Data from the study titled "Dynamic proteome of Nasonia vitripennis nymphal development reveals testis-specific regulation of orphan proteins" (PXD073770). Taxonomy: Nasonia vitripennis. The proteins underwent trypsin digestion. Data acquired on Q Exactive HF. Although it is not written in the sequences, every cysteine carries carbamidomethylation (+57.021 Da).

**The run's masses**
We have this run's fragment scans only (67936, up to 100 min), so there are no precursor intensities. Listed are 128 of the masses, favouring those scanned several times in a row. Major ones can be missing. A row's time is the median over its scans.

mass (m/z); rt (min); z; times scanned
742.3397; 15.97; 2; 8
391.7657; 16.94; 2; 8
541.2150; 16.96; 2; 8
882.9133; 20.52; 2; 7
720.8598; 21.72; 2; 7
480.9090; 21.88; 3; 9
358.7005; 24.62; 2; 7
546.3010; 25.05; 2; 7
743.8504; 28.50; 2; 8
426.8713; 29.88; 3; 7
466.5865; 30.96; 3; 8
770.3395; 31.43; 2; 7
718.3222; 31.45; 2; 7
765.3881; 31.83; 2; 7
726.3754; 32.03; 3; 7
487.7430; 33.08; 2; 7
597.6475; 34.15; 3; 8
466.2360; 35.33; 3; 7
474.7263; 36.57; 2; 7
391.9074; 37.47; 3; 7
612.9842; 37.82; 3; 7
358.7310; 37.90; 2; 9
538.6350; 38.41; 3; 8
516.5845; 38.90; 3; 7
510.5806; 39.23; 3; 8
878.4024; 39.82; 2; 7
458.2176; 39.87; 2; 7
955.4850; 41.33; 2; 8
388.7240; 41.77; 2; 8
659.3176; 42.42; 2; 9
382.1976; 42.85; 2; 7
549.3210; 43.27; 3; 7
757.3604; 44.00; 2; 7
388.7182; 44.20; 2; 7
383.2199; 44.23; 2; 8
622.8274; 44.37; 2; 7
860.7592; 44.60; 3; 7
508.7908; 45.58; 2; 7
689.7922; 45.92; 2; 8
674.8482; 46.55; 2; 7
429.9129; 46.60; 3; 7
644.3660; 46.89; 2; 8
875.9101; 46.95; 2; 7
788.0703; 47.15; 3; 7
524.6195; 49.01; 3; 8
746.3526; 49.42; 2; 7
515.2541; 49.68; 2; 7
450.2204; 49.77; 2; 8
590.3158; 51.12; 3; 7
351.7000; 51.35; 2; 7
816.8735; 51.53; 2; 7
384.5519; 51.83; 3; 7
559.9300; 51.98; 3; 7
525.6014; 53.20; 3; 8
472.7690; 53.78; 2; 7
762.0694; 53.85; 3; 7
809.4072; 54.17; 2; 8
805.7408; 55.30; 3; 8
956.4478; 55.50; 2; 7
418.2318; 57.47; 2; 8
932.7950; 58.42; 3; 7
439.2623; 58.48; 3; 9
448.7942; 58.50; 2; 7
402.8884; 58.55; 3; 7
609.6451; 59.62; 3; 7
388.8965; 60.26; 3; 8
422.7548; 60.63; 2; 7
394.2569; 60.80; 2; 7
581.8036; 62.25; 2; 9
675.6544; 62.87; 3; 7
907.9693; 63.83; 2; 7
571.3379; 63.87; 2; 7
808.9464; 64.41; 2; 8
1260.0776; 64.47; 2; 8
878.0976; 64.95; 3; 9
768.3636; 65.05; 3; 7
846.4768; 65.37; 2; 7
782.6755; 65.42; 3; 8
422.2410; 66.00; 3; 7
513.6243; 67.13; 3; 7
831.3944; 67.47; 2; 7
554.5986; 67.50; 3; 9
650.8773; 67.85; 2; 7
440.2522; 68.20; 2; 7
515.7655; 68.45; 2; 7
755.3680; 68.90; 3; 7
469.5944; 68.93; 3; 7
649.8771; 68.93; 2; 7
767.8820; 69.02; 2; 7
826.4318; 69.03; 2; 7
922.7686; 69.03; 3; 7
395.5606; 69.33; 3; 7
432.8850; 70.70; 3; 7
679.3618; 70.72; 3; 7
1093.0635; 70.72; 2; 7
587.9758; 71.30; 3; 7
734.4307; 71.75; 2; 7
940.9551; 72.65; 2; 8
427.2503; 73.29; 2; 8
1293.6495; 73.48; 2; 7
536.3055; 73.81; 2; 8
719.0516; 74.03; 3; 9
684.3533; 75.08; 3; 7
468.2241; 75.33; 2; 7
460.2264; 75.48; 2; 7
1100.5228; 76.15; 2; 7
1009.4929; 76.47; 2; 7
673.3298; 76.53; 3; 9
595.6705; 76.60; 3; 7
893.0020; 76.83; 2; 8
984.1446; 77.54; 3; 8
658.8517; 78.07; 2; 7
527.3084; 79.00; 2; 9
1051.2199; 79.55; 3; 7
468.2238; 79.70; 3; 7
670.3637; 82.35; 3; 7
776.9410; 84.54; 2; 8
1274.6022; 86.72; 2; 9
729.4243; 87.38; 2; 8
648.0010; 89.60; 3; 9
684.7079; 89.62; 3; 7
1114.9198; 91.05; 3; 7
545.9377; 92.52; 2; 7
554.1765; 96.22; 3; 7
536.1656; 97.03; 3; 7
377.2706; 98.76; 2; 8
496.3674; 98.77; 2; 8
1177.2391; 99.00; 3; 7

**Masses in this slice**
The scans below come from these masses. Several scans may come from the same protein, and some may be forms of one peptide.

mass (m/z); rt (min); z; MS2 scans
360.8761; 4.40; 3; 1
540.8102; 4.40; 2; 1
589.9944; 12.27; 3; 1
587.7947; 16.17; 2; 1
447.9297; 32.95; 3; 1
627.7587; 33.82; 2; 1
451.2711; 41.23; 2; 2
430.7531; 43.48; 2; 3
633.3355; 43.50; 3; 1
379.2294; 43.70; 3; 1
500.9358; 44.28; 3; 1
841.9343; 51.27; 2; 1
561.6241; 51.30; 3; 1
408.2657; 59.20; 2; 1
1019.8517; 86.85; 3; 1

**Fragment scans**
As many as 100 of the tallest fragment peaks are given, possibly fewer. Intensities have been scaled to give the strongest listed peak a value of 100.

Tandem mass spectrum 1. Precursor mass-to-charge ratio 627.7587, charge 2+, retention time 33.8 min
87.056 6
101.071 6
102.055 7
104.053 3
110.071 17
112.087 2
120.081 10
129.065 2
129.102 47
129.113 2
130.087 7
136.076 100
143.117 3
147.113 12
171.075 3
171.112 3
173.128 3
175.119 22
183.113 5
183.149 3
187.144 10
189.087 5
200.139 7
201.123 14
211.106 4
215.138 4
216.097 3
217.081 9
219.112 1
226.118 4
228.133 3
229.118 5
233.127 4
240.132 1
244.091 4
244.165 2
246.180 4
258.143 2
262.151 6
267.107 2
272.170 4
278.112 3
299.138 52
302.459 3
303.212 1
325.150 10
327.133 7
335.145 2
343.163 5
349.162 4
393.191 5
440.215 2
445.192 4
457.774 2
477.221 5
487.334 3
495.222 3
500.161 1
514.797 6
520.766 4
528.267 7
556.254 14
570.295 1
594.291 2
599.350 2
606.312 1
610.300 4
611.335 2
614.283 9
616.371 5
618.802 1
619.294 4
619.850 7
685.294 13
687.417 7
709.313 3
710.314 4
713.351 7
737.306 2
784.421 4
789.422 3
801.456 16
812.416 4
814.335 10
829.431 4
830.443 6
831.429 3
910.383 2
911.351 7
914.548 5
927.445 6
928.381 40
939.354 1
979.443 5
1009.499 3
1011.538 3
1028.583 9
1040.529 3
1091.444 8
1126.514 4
First choice: YYNEEYMSR
Confidence in the match: high
Competing matches: none found
From: non-specific serine/threonine protein kinase (A0A7M7LTR7)
Fragment ions: 87.056 = immonium N | 102.055 = immonium E | 104.053 = immonium M | 112.087 = immonium R-NH3 | 129.113 = immonium R | 136.076 = immonium Y | 175.119 = y1 | 262.151 = y2 | 299.138 = a2 | 327.133 = b2 | 393.191 = y3 | 556.254 = y4 | 685.294 = y5 | 814.335 = y6 | 911.351 = y7-NH3 | 928.381 = y7 | 1091.444 = y8

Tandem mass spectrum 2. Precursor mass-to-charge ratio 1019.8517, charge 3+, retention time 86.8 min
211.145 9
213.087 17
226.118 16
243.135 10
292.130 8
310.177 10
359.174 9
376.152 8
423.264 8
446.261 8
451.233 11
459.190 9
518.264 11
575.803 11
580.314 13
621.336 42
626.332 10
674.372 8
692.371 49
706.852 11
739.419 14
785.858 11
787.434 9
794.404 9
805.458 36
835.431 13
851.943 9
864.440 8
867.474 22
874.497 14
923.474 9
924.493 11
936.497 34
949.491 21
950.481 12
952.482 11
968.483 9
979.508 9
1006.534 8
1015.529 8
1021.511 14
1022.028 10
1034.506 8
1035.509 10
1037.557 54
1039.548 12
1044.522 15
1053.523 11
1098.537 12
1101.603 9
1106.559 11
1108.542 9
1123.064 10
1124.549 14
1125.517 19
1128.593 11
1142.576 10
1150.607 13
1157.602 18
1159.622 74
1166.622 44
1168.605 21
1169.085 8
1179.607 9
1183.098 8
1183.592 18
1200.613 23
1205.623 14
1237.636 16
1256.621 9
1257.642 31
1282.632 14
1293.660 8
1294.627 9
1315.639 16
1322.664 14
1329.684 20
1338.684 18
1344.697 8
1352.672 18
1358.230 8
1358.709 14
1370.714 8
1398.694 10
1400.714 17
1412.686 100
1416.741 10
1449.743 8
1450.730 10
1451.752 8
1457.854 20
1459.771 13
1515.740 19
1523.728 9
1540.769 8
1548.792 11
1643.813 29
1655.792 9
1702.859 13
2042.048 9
First choice: no confident match

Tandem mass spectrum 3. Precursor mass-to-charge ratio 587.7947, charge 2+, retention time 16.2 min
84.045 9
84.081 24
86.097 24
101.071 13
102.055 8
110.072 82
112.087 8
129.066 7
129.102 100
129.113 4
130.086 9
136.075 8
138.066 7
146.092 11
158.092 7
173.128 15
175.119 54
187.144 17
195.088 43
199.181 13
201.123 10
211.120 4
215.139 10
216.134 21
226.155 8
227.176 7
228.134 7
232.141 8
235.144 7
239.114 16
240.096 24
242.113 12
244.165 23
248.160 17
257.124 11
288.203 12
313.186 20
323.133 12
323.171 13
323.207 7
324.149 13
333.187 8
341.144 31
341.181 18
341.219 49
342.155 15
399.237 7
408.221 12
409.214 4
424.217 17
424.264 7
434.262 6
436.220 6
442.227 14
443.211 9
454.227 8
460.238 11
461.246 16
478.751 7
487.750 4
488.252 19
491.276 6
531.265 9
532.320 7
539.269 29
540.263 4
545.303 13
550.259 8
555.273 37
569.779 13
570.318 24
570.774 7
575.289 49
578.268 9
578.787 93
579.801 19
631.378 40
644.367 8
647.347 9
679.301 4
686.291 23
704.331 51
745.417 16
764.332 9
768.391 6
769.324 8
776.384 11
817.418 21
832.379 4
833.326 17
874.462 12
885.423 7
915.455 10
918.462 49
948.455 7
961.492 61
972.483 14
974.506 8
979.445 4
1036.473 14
First choice: QQTLENGATGR
Confidence in the match: high
Competing matches: none found
From: Receptor ligand binding region domain-containing protein (A0A7M7QGZ8)
Fragment ions: 84.045 = immonium E-H2O | 86.097 = immonium L/I | 101.071 = a1 | 102.055 = immonium E | 112.087 = immonium R-NH3 | 129.113 = immonium R | 158.092 = y1-NH3 | 175.119 = y1 | 232.141 = y2 | 239.114 = b2-H2O | 240.096 = b2-NH3 | 257.124 = b2 | 333.187 = y3 | 341.144 = b3-NH3 | 409.214 = y8 2+ | 454.227 = b4-NH3 | 461.246 = y5 | 575.289 = y6 | 578.787 = precursor-H2O 2+ | 704.331 = y7 | 817.418 = y8 | 918.462 = y9
Looks chimeric with: HGFTQDM(ox)PPK (2+, m/z 587.27): 195.088 = b2 | 244.165 = y2 | 341.219 = y3 | 342.155 = b3 | 488.252 = y4 | 686.291 = b6 | 833.326 = b7 | 1036.473 = y9

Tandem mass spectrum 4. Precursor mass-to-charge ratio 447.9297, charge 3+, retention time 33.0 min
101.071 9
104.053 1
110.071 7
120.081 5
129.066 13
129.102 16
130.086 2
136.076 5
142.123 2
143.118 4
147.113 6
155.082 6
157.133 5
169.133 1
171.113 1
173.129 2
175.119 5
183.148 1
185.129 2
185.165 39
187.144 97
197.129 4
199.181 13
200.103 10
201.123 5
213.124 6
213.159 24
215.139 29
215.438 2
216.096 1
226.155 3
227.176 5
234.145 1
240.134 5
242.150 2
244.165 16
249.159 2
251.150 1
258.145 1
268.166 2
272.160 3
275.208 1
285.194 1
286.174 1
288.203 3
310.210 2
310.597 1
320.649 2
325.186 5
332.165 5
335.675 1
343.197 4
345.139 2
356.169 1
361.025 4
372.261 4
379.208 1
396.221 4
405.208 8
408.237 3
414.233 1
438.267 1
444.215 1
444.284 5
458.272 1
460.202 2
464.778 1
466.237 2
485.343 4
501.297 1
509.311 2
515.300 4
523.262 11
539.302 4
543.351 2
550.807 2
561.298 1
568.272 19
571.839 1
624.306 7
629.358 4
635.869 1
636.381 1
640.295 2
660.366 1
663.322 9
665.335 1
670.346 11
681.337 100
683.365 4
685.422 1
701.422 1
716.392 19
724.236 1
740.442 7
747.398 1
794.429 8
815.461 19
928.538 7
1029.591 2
First choice: AGALTIVSQEKPK
Confidence in the match: high
Competing matches: none found
From: non-specific serine/threonine protein kinase (A0A7M7LTR7)
Fragment ions: 101.071 = a2 | 129.066 = b2 | 129.102 = y1-H2O | 130.086 = y1-NH3 | 147.113 = y1 | 200.103 = b3 | 226.155 = y2-H2O | 242.150 = y4-H2O 2+ | 244.165 = y2 | 251.150 = y4 2+ | 372.261 = y3 | 396.221 = b5-H2O | 408.237 = y7 2+ | 414.233 = b5 | 464.778 = y8 2+ | 501.297 = y4 | 509.311 = b6-H2O | 515.300 = y9 2+ | 571.839 = y10 2+ | 629.358 = y5 | 635.869 = y12 2+ | 716.392 = y6 | 815.461 = y7 | 928.538 = y8 | 1029.591 = y9
Looks chimeric with: TLGTGSFGR (2+, m/z 448.23): 175.119 = y1 | 215.139 = b2 | 272.160 = b3 | 379.208 = y3 | 466.237 = y4 | 523.262 = y5 | 624.306 = y6

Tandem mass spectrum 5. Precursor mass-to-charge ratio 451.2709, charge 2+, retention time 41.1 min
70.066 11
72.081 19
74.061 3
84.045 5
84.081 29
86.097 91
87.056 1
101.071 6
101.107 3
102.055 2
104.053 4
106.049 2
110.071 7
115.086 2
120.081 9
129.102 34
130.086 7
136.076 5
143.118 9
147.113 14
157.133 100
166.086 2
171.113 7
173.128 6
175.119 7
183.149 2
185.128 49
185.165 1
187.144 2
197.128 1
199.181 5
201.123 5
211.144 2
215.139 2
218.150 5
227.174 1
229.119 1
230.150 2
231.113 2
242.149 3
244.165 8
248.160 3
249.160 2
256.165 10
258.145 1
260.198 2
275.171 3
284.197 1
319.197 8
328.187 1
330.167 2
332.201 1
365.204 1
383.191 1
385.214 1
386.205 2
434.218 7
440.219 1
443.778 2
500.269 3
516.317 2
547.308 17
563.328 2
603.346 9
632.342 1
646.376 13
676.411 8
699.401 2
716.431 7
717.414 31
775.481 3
First choice: ALAVLDTAK
Confidence in the match: high
Competing matches: none found
From: non-specific serine/threonine protein kinase (A0A7M7LTR7)
Fragment ions: 72.081 = immonium V | 74.061 = immonium T | 84.081 = immonium K-NH3 | 86.097 = immonium L/I | 101.107 = immonium K | 129.102 = y1-H2O | 130.086 = y1-NH3 | 143.118 = int(AV-CO) | 147.113 = y1 | 157.133 = a2 | 171.113 = int(AV) | 185.128 = b2 | 201.123 = y2-NH3 | 218.150 = y2 | 229.119 = int(LD) | 256.165 = b3 | 284.197 = int(LAV) | 319.197 = y3 | 328.187 = int(VLD) | 330.167 = int(LDT) | 547.308 = y5 | 646.376 = y6 | 699.401 = y7-H2O | 717.414 = y7

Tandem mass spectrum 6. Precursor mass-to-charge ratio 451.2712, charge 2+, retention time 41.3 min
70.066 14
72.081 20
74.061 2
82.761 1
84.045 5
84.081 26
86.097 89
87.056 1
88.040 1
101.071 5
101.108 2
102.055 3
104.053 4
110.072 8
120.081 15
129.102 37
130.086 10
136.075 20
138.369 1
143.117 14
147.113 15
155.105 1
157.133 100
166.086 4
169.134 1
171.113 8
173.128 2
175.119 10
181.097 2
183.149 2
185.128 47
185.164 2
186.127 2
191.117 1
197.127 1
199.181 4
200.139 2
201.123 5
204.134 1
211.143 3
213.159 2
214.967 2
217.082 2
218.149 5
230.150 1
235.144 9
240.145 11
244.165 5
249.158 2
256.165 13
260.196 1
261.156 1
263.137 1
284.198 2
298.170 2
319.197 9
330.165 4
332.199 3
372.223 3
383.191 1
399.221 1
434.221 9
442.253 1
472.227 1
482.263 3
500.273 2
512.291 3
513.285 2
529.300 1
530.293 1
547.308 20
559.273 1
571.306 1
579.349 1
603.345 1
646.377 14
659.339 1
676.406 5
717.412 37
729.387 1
The same precursor as scan 5 and at about the same time. Recurring here: scan 5's b2, b3, y1, y2, y3, y5, y6 and y7.
First choice: ALAVLDTAK
Confidence in the match: high
Competing matches: none found
From: non-specific serine/threonine protein kinase (A0A7M7LTR7)
Fragment ions: 72.081 = immonium V | 74.061 = immonium T | 84.081 = immonium K-NH3 | 86.097 = immonium L/I | 88.040 = immonium D | 101.108 = immonium K | 129.102 = y1-H2O | 130.086 = y1-NH3 | 143.117 = int(AV-CO) | 147.113 = y1 | 157.133 = a2 | 171.113 = int(AV) | 185.128 = b2 | 185.164 = int(VL-CO) | 200.139 = y2-H2O | 201.123 = y2-NH3 | 213.159 = int(VL) | 217.082 = int(DT) | 218.149 = y2 | 256.165 = b3 | 284.198 = int(LAV) | 319.197 = y3 | 330.165 = int(LDT) | 399.221 = int(AVLD) | 434.221 = y4 | 529.300 = y5-H2O | 547.308 = y5 | 646.377 = y6 | 717.412 = y7

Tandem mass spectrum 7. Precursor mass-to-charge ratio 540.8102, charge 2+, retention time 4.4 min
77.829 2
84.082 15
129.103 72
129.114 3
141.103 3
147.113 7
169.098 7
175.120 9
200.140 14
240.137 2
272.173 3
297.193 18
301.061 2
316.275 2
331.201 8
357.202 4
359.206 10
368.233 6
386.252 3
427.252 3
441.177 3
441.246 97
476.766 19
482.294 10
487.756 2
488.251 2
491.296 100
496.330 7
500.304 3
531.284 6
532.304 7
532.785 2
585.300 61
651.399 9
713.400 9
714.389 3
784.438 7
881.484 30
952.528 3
First choice: KAPAKPEPSR
Confidence in the match: high
Competing matches: none found
From: non-specific serine/threonine protein kinase (A0A7M7LTR7)
Fragment ions: 84.082 = immonium K-NH3 | 129.114 = immonium R | 141.103 = int(AP-CO) | 169.098 = int(AP) | 175.120 = y1 | 200.140 = b2 | 240.137 = int(APA) | 297.193 = b3 | 357.202 = y6 2+ | 359.206 = y3 | 368.233 = b4 | 441.246 = y8 2+ | 476.766 = y9 2+ | 488.251 = y4 | 496.330 = b5 | 532.304 = precursor-NH3 2+ | 585.300 = y5 | 713.400 = y6 | 784.438 = y7 | 881.484 = y8 | 952.528 = y9

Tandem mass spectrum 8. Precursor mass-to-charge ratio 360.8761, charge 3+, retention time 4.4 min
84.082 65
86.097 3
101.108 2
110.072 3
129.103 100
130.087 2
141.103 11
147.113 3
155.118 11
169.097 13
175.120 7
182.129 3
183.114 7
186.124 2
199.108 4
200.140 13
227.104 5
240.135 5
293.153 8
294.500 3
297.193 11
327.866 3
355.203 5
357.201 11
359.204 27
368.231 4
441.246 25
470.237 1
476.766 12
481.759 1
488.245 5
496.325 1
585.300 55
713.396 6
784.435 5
The same neutral mass as scan 7, at another charge and at about the same time. The peaks in common include that scan's y3, y4, y5, y6, y6 2+, y7, y8 2+ and y9 2+.
First choice: KAPAKPEPSR
Confidence in the match: high
Competing matches: none found
From: non-specific serine/threonine protein kinase (A0A7M7LTR7)
Fragment ions: 84.082 = immonium K-NH3 | 101.108 = a1 | 141.103 = int(AP-CO) | 169.097 = int(AP) | 175.120 = y1 | 182.129 = b2-H2O | 183.114 = b2-NH3 | 199.108 = int(PE-CO) | 200.140 = b2 | 227.104 = int(PE) | 240.135 = int(APA) | 293.153 = y5 2+ | 294.500 = y8 3+ | 297.193 = b3 | 355.203 = precursor-NH3 3+ | 357.201 = y6 2+ | 359.204 = y3 | 368.231 = b4 | 441.246 = y8 2+ | 470.237 = y4-H2O | 476.766 = y9 2+ | 488.245 = y4 | 496.325 = b5 | 585.300 = y5 | 713.396 = y6 | 784.435 = y7

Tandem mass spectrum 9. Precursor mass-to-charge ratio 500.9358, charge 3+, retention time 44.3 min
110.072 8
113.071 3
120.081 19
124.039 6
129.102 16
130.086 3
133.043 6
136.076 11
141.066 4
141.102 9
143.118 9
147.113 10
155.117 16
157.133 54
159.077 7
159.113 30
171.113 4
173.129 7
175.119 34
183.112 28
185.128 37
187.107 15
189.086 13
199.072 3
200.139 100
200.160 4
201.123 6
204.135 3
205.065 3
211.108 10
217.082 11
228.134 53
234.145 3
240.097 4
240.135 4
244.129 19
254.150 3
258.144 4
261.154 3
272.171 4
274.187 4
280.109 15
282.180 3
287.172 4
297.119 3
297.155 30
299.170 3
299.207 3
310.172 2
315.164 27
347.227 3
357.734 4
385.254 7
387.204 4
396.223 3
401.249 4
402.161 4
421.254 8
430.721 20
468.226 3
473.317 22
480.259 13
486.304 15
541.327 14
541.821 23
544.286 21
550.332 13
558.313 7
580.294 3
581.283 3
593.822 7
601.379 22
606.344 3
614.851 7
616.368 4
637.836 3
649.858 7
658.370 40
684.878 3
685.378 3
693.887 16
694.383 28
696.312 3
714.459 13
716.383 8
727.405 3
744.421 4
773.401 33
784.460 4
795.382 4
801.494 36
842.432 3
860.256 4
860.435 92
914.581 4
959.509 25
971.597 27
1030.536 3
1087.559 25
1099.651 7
First choice: NLSVGAVSGGTHFVR
Confidence in the match: high
Competing matches: none found
From: non-specific serine/threonine protein kinase (A0A7M7LTR7)
Fragment ions: 110.072 = immonium H | 120.081 = immonium F | 141.066 = int(GT-H2O) | 143.118 = int(AV-CO) | 159.077 = int(GT) | 159.113 = int(SV-CO) | 171.113 = int(AV) | 173.129 = int(LS-CO) | 175.119 = y1 | 183.112 = int(LS-H2O) | 187.107 = int(SV) | 200.139 = a2 | 201.123 = int(LS) | 211.108 = b2-NH3 | 228.134 = b2 | 240.135 = int(AVS-H2O) | 244.129 = int(SVG) | 258.144 = int(AVS) | 274.187 = y2 | 287.172 = a3 | 297.155 = b3-H2O | 315.164 = b3 | 387.204 = y7 2+ | 396.223 = b4-H2O | 421.254 = y3 | 430.721 = y8 2+ | 480.259 = y9 2+ | 544.286 = y11 2+ | 558.313 = y4 | 593.822 = y12 2+ | 684.878 = y14-H2O 2+ | 685.378 = y14-H2O 2+ M+1 | 693.887 = y14 2+ | 716.383 = y6 | 773.401 = y7 | 842.432 = b10 | 860.435 = y8 | 959.509 = y9 | 1030.536 = y10 | 1087.559 = y11

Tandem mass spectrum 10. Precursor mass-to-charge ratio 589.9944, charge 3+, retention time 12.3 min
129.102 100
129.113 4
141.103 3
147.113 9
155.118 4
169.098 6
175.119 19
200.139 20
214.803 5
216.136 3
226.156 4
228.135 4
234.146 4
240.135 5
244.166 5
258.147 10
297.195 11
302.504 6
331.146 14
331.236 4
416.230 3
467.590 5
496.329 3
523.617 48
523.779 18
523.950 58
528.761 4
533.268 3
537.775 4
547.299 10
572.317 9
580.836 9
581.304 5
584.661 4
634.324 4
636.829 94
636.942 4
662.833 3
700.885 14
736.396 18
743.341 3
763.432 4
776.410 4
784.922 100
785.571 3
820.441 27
Compared with scan 8, the neutral mass is about 687.35 Da heavier. Recurring here: that scan's b2, b3, b5 and y1. Moved by the same mass, divided by the ion's charge: scan 8's y5 2+ to 636.829 (y11 2+ here), y6 2+ to 700.885 (y12 2+ here), y8 2+ to 784.922 (y14 2+ here), y8 3+ to 523.617 (y14 3+ here), y9 2+ to 820.441 (y15 2+ here).
First choice: KAPAKPEPSRTESTLR
Confidence in the match: fairly high
Competing matches: none found
From: non-specific serine/threonine protein kinase (A0A7M7LTR7)
Fragment ions: 129.113 = immonium R | 141.103 = int(AP-CO) | 169.098 = int(AP) | 175.119 = y1 | 200.139 = b2 | 226.156 = int(KP) | 240.135 = int(APA) | 297.195 = b3 | 496.329 = b5 | 523.617 = y14 3+ | 523.779 = y9 2+ | 523.950 = y14 3+ M+1 | 547.299 = y15 3+ | 636.829 = y11 2+ | 700.885 = y12 2+ | 736.396 = y13 2+ | 776.410 = y14-NH3 2+ | 784.922 = y14 2+ | 820.441 = y15 2+

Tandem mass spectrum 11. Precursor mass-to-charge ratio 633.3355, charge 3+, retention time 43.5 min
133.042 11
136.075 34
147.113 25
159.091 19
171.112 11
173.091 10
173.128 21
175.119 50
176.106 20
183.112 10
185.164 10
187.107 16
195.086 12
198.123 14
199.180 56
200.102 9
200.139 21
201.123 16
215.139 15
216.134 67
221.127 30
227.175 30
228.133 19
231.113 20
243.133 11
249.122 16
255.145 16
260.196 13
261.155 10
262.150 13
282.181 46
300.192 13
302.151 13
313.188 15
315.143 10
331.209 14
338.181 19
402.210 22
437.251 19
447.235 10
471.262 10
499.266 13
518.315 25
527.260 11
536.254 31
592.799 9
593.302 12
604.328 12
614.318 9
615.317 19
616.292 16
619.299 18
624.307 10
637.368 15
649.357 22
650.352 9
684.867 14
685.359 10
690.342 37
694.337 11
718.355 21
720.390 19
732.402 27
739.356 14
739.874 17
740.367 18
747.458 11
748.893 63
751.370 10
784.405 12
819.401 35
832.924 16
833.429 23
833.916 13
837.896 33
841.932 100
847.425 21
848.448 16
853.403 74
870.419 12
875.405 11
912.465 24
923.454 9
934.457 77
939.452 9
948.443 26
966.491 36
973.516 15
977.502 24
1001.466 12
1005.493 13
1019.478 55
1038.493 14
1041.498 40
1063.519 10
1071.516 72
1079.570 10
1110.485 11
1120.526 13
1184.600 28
First choice: SKWGAALLHSDQTTNLR
Confidence in the match: high
Competing matches: none found
From: non-specific serine/threonine protein kinase (A0A7M7LTR7)
Fragment ions: 159.091 = immonium W | 175.119 = y1 | 198.123 = b2-H2O | 200.102 = int(GAA) | 216.134 = b2 | 313.188 = int(GAAL) | 315.143 = int(WGA) | 338.181 = int(LHS) | 402.210 = b3 | 527.260 = y9-H2O 2+ | 536.254 = y9 2+ | 592.799 = y10 2+ | 593.302 = y10 2+ M+1 | 649.357 = y11 2+ | 684.867 = y12 2+ | 720.390 = y13 2+ | 732.402 = y6 | 739.874 = b14-H2O 2+ | 740.367 = b14-NH3 2+ | 748.893 = b14 2+ | 832.924 = y15-H2O 2+ | 833.429 = y15-NH3 2+ | 841.932 = y15 2+ | 847.425 = y7 | 934.457 = y8 | 1071.516 = y9 | 1184.600 = y10
Looks chimeric with: FTAETAEAWNK (2+, m/z 634.30): 147.113 = y1 | 249.122 = b2 | 261.155 = y2 | 447.235 = y3 | 718.355 = y6 | 819.401 = y7 | 948.443 = y8 | 1019.478 = y9 | 1120.526 = y10

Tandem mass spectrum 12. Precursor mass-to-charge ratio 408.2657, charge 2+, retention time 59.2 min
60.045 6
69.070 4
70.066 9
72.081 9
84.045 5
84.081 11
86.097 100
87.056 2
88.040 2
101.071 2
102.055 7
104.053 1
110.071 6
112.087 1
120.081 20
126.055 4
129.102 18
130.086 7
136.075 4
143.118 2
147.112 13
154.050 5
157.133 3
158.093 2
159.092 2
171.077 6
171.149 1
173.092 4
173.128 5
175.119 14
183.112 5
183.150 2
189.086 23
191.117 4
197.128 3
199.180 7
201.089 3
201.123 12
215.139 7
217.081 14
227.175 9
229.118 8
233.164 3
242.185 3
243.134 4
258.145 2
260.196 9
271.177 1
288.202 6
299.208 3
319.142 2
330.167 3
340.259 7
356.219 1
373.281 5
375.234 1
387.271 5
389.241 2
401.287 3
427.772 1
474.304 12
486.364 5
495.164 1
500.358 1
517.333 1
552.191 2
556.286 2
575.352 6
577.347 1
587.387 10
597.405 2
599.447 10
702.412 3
First choice: SELLLLK
Confidence in the match: high
Competing matches: none found
From: Receptor ligand binding region domain-containing protein (A0A7M7QGZ8)
Fragment ions: 60.045 = a1 | 84.045 = immonium E-H2O | 84.081 = immonium K-NH3 | 86.097 = immonium L/I | 102.055 = immonium E | 129.102 = y1-H2O | 130.086 = y1-NH3 | 147.112 = y1 | 189.086 = a2 | 217.081 = b2 | 242.185 = y2-H2O | 260.196 = y2 | 330.167 = b3 | 340.259 = int(LLL) | 356.219 = int(ELL) | 373.281 = y3 | 486.364 = y4 | 599.447 = y5
Looks chimeric with: LDLSVIR (2+, m/z 408.25): 175.119 = y1 | 229.118 = b2 | 288.202 = y2 | 387.271 = y3 | 474.304 = y4 | 587.387 = y5 | 702.412 = y6

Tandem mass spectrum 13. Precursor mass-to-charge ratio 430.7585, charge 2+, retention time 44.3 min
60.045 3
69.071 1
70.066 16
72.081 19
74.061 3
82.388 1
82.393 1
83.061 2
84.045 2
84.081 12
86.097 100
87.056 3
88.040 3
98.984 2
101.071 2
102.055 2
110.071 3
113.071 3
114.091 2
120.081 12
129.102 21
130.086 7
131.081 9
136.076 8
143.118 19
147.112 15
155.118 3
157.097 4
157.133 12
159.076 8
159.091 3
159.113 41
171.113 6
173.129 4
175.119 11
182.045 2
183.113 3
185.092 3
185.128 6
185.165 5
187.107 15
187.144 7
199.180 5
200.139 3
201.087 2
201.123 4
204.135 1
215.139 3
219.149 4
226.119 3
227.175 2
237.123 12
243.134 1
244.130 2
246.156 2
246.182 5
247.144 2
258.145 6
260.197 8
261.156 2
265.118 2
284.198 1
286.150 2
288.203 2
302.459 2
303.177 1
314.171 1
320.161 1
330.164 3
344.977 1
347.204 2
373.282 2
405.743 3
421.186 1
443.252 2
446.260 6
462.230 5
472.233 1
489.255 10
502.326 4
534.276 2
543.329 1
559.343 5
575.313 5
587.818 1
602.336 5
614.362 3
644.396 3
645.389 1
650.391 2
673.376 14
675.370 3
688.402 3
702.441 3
First choice: ASSLEILK
Confidence in the match: high
Competing matches: none found
From: non-specific serine/threonine protein kinase (A0A7M7LTR7)
Fragment ions: 60.045 = immonium S | 84.045 = immonium E-H2O | 84.081 = immonium K-NH3 | 86.097 = immonium L/I | 102.055 = immonium E | 129.102 = y1-H2O | 130.086 = y1-NH3 | 131.081 = a2 | 147.112 = y1 | 159.076 = b2 | 260.197 = y2 | 330.164 = int(SLE) | 373.282 = y3 | 443.252 = int(SLEI) | 502.326 = y4 | 702.441 = y6

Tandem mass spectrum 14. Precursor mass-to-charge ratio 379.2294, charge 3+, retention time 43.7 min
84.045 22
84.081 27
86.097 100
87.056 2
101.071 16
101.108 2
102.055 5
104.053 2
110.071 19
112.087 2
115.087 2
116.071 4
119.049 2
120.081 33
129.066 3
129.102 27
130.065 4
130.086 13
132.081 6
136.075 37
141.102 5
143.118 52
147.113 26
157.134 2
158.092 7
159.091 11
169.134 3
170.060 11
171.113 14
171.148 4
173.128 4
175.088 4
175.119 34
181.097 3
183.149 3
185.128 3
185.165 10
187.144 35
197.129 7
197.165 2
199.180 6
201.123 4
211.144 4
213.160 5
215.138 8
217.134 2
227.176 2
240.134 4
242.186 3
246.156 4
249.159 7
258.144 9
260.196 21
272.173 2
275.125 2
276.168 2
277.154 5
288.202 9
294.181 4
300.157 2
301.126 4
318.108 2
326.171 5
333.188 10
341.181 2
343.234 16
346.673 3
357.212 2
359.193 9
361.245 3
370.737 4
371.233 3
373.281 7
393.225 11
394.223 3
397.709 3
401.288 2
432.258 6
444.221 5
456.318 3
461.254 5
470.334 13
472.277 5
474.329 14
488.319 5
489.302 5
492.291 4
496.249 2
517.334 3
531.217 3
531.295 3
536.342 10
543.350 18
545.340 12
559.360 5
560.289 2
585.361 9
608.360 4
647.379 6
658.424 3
First choice: KETLQYLLK
Confidence in the match: high
Competing matches: none found
From: beta-mannosidase (A0A7M7QD52)
Fragment ions: 84.045 = immonium E-H2O | 84.081 = immonium K-NH3 | 86.097 = immonium L/I | 101.071 = immonium Q | 101.108 = a1 | 102.055 = immonium E | 129.102 = y1-H2O | 130.086 = y1-NH3 | 136.075 = immonium Y | 147.113 = y1 | 187.144 = y3 2+ | 240.134 = b2-H2O | 242.186 = y2-H2O | 258.144 = b2 | 260.196 = y2 | 341.181 = b3-H2O | 359.193 = b3 | 373.281 = y3 | 472.277 = b4 | 536.342 = y4 | 647.379 = y5-NH3

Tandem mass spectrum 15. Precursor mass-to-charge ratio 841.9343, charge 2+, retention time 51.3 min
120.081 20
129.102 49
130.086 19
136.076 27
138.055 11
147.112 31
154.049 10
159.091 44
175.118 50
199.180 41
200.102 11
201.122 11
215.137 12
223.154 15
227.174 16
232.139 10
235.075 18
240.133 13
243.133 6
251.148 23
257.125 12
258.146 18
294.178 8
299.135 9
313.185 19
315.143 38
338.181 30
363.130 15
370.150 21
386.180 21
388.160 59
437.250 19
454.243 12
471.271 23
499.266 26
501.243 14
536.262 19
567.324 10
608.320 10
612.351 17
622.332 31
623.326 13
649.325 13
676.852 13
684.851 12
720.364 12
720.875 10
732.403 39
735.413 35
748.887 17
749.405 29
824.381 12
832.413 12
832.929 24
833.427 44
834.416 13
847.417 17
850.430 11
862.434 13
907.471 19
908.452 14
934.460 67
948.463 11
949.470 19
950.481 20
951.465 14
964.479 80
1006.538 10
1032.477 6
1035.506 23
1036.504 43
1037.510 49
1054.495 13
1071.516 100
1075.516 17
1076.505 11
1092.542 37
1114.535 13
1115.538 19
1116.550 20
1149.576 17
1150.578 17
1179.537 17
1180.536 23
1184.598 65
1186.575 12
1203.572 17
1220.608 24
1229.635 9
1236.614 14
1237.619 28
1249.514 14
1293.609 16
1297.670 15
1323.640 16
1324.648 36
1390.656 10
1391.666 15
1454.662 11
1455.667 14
Relative to scan 11, this peptide measures about 215.13 Da lighter. The peaks in common include scan 11's y1, y6, y7, y8, y9, y9 2+ and y10.
First choice: WGAALLHSDQTTNLR
Confidence in the match: high
Competing matches: none found
From: non-specific serine/threonine protein kinase (A0A7M7LTR7)
Fragment ions: 159.091 = immonium W | 175.118 = y1 | 200.102 = int(GAA) | 313.185 = int(GAAL) | 315.143 = b3 | 338.181 = int(LHS) | 386.180 = b4 | 471.271 = a5 | 499.266 = b5 | 536.262 = y9 2+ | 612.351 = b6 | 732.403 = y6 | 748.887 = y14 2+ | 749.405 = b7 | 832.929 = precursor-H2O 2+ | 833.427 = precursor-NH3 2+ | 847.417 = y7 | 934.460 = y8 | 951.465 = b9 | 1054.495 = y9-NH3 | 1071.516 = y9 | 1184.598 = y10 | 1297.670 = y11

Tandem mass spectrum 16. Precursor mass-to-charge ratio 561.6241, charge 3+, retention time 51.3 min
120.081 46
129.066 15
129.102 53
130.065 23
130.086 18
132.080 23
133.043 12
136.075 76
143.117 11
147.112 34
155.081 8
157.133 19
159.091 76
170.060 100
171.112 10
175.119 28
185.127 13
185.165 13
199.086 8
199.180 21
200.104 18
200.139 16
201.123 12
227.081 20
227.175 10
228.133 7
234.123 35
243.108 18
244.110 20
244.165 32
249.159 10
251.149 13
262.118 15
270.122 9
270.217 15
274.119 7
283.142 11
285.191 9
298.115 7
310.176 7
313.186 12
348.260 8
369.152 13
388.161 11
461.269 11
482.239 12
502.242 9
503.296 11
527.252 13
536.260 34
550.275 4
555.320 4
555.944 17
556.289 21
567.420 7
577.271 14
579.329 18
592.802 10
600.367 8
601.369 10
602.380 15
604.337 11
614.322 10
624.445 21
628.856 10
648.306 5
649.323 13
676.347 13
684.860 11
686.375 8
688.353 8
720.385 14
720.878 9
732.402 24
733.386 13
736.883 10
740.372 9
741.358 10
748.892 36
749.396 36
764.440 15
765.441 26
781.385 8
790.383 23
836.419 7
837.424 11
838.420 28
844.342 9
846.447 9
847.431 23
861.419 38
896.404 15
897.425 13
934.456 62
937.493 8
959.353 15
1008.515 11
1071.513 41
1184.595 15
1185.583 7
Same neutral mass as scan 15, in a different charge state and at about the same time. The peaks in common include that scan's y1, y6, y7, y8, y9, y9 2+, y10 and y14 2+.
First choice: WGAALLHSDQTTNLR
Confidence in the match: high
Competing matches: none found
From: non-specific serine/threonine protein kinase (A0A7M7LTR7)
Fragment ions: 159.091 = immonium W | 175.119 = y1 | 200.104 = int(GAA) | 244.110 = b2 | 313.186 = int(GAAL) | 503.296 = y4 | 527.252 = y9-H2O 2+ | 536.260 = y9 2+ | 555.944 = precursor-NH3 3+ | 592.802 = y10 2+ | 604.337 = y5 | 676.347 = y12-NH3 2+ | 684.860 = y12 2+ | 720.385 = y13 2+ | 732.402 = y6 | 740.372 = y14-NH3 2+ | 748.892 = y14 2+ | 749.396 = b7 | 847.431 = y7 | 934.456 = y8 | 1071.513 = y9 | 1184.595 = y10

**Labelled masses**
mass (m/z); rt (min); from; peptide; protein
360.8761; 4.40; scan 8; KAPAKPEPSR; non-specific serine/threonine protein kinase (A0A7M7LTR7)
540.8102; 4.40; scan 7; KAPAKPEPSR; non-specific serine/threonine protein kinase (A0A7M7LTR7)
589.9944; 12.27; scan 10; KAPAKPEPSRTESTLR; non-specific serine/threonine protein kinase (A0A7M7LTR7)
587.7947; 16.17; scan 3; QQTLENGATGR; Receptor ligand binding region domain-containing protein (A0A7M7QGZ8)
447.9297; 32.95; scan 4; AGALTIVSQEKPK; non-specific serine/threonine protein kinase (A0A7M7LTR7)
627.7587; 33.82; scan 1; YYNEEYMSR; non-specific serine/threonine protein kinase (A0A7M7LTR7)
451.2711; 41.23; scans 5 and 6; ALAVLDTAK; non-specific serine/threonine protein kinase (A0A7M7LTR7)
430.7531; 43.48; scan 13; ASSLEILK; non-specific serine/threonine protein kinase (A0A7M7LTR7)
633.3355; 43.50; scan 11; SKWGAALLHSDQTTNLR; non-specific serine/threonine protein kinase (A0A7M7LTR7)
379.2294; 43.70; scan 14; KETLQYLLK; beta-mannosidase (A0A7M7QD52)
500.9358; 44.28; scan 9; NLSVGAVSGGTHFVR; non-specific serine/threonine protein kinase (A0A7M7LTR7)
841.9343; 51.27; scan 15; WGAALLHSDQTTNLR; non-specific serine/threonine protein kinase (A0A7M7LTR7)
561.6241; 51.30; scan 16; WGAALLHSDQTTNLR; non-specific serine/threonine protein kinase (A0A7M7LTR7)
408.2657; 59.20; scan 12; SELLLLK; Receptor ligand binding region domain-containing protein (A0A7M7QGZ8)
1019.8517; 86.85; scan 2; unassigned; -

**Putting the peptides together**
- Scans 1, 4, 5, 6, 7, 8, 9, 10, 11, 13, 15 and 16: 9 peptides of non-specific serine/threonine protein kinase (A0A7M7LTR7). These scans cover residues 933-945, 957-973, 998-1020, 1044-1052, 1112-1120 and 1164-1179 of its 1642 residues.
- Scans 3 and 12: 2 peptides of Receptor ligand binding region domain-containing protein (A0A7M7QGZ8). These scans cover residues 236-242 and 354-364 of its 474 residues.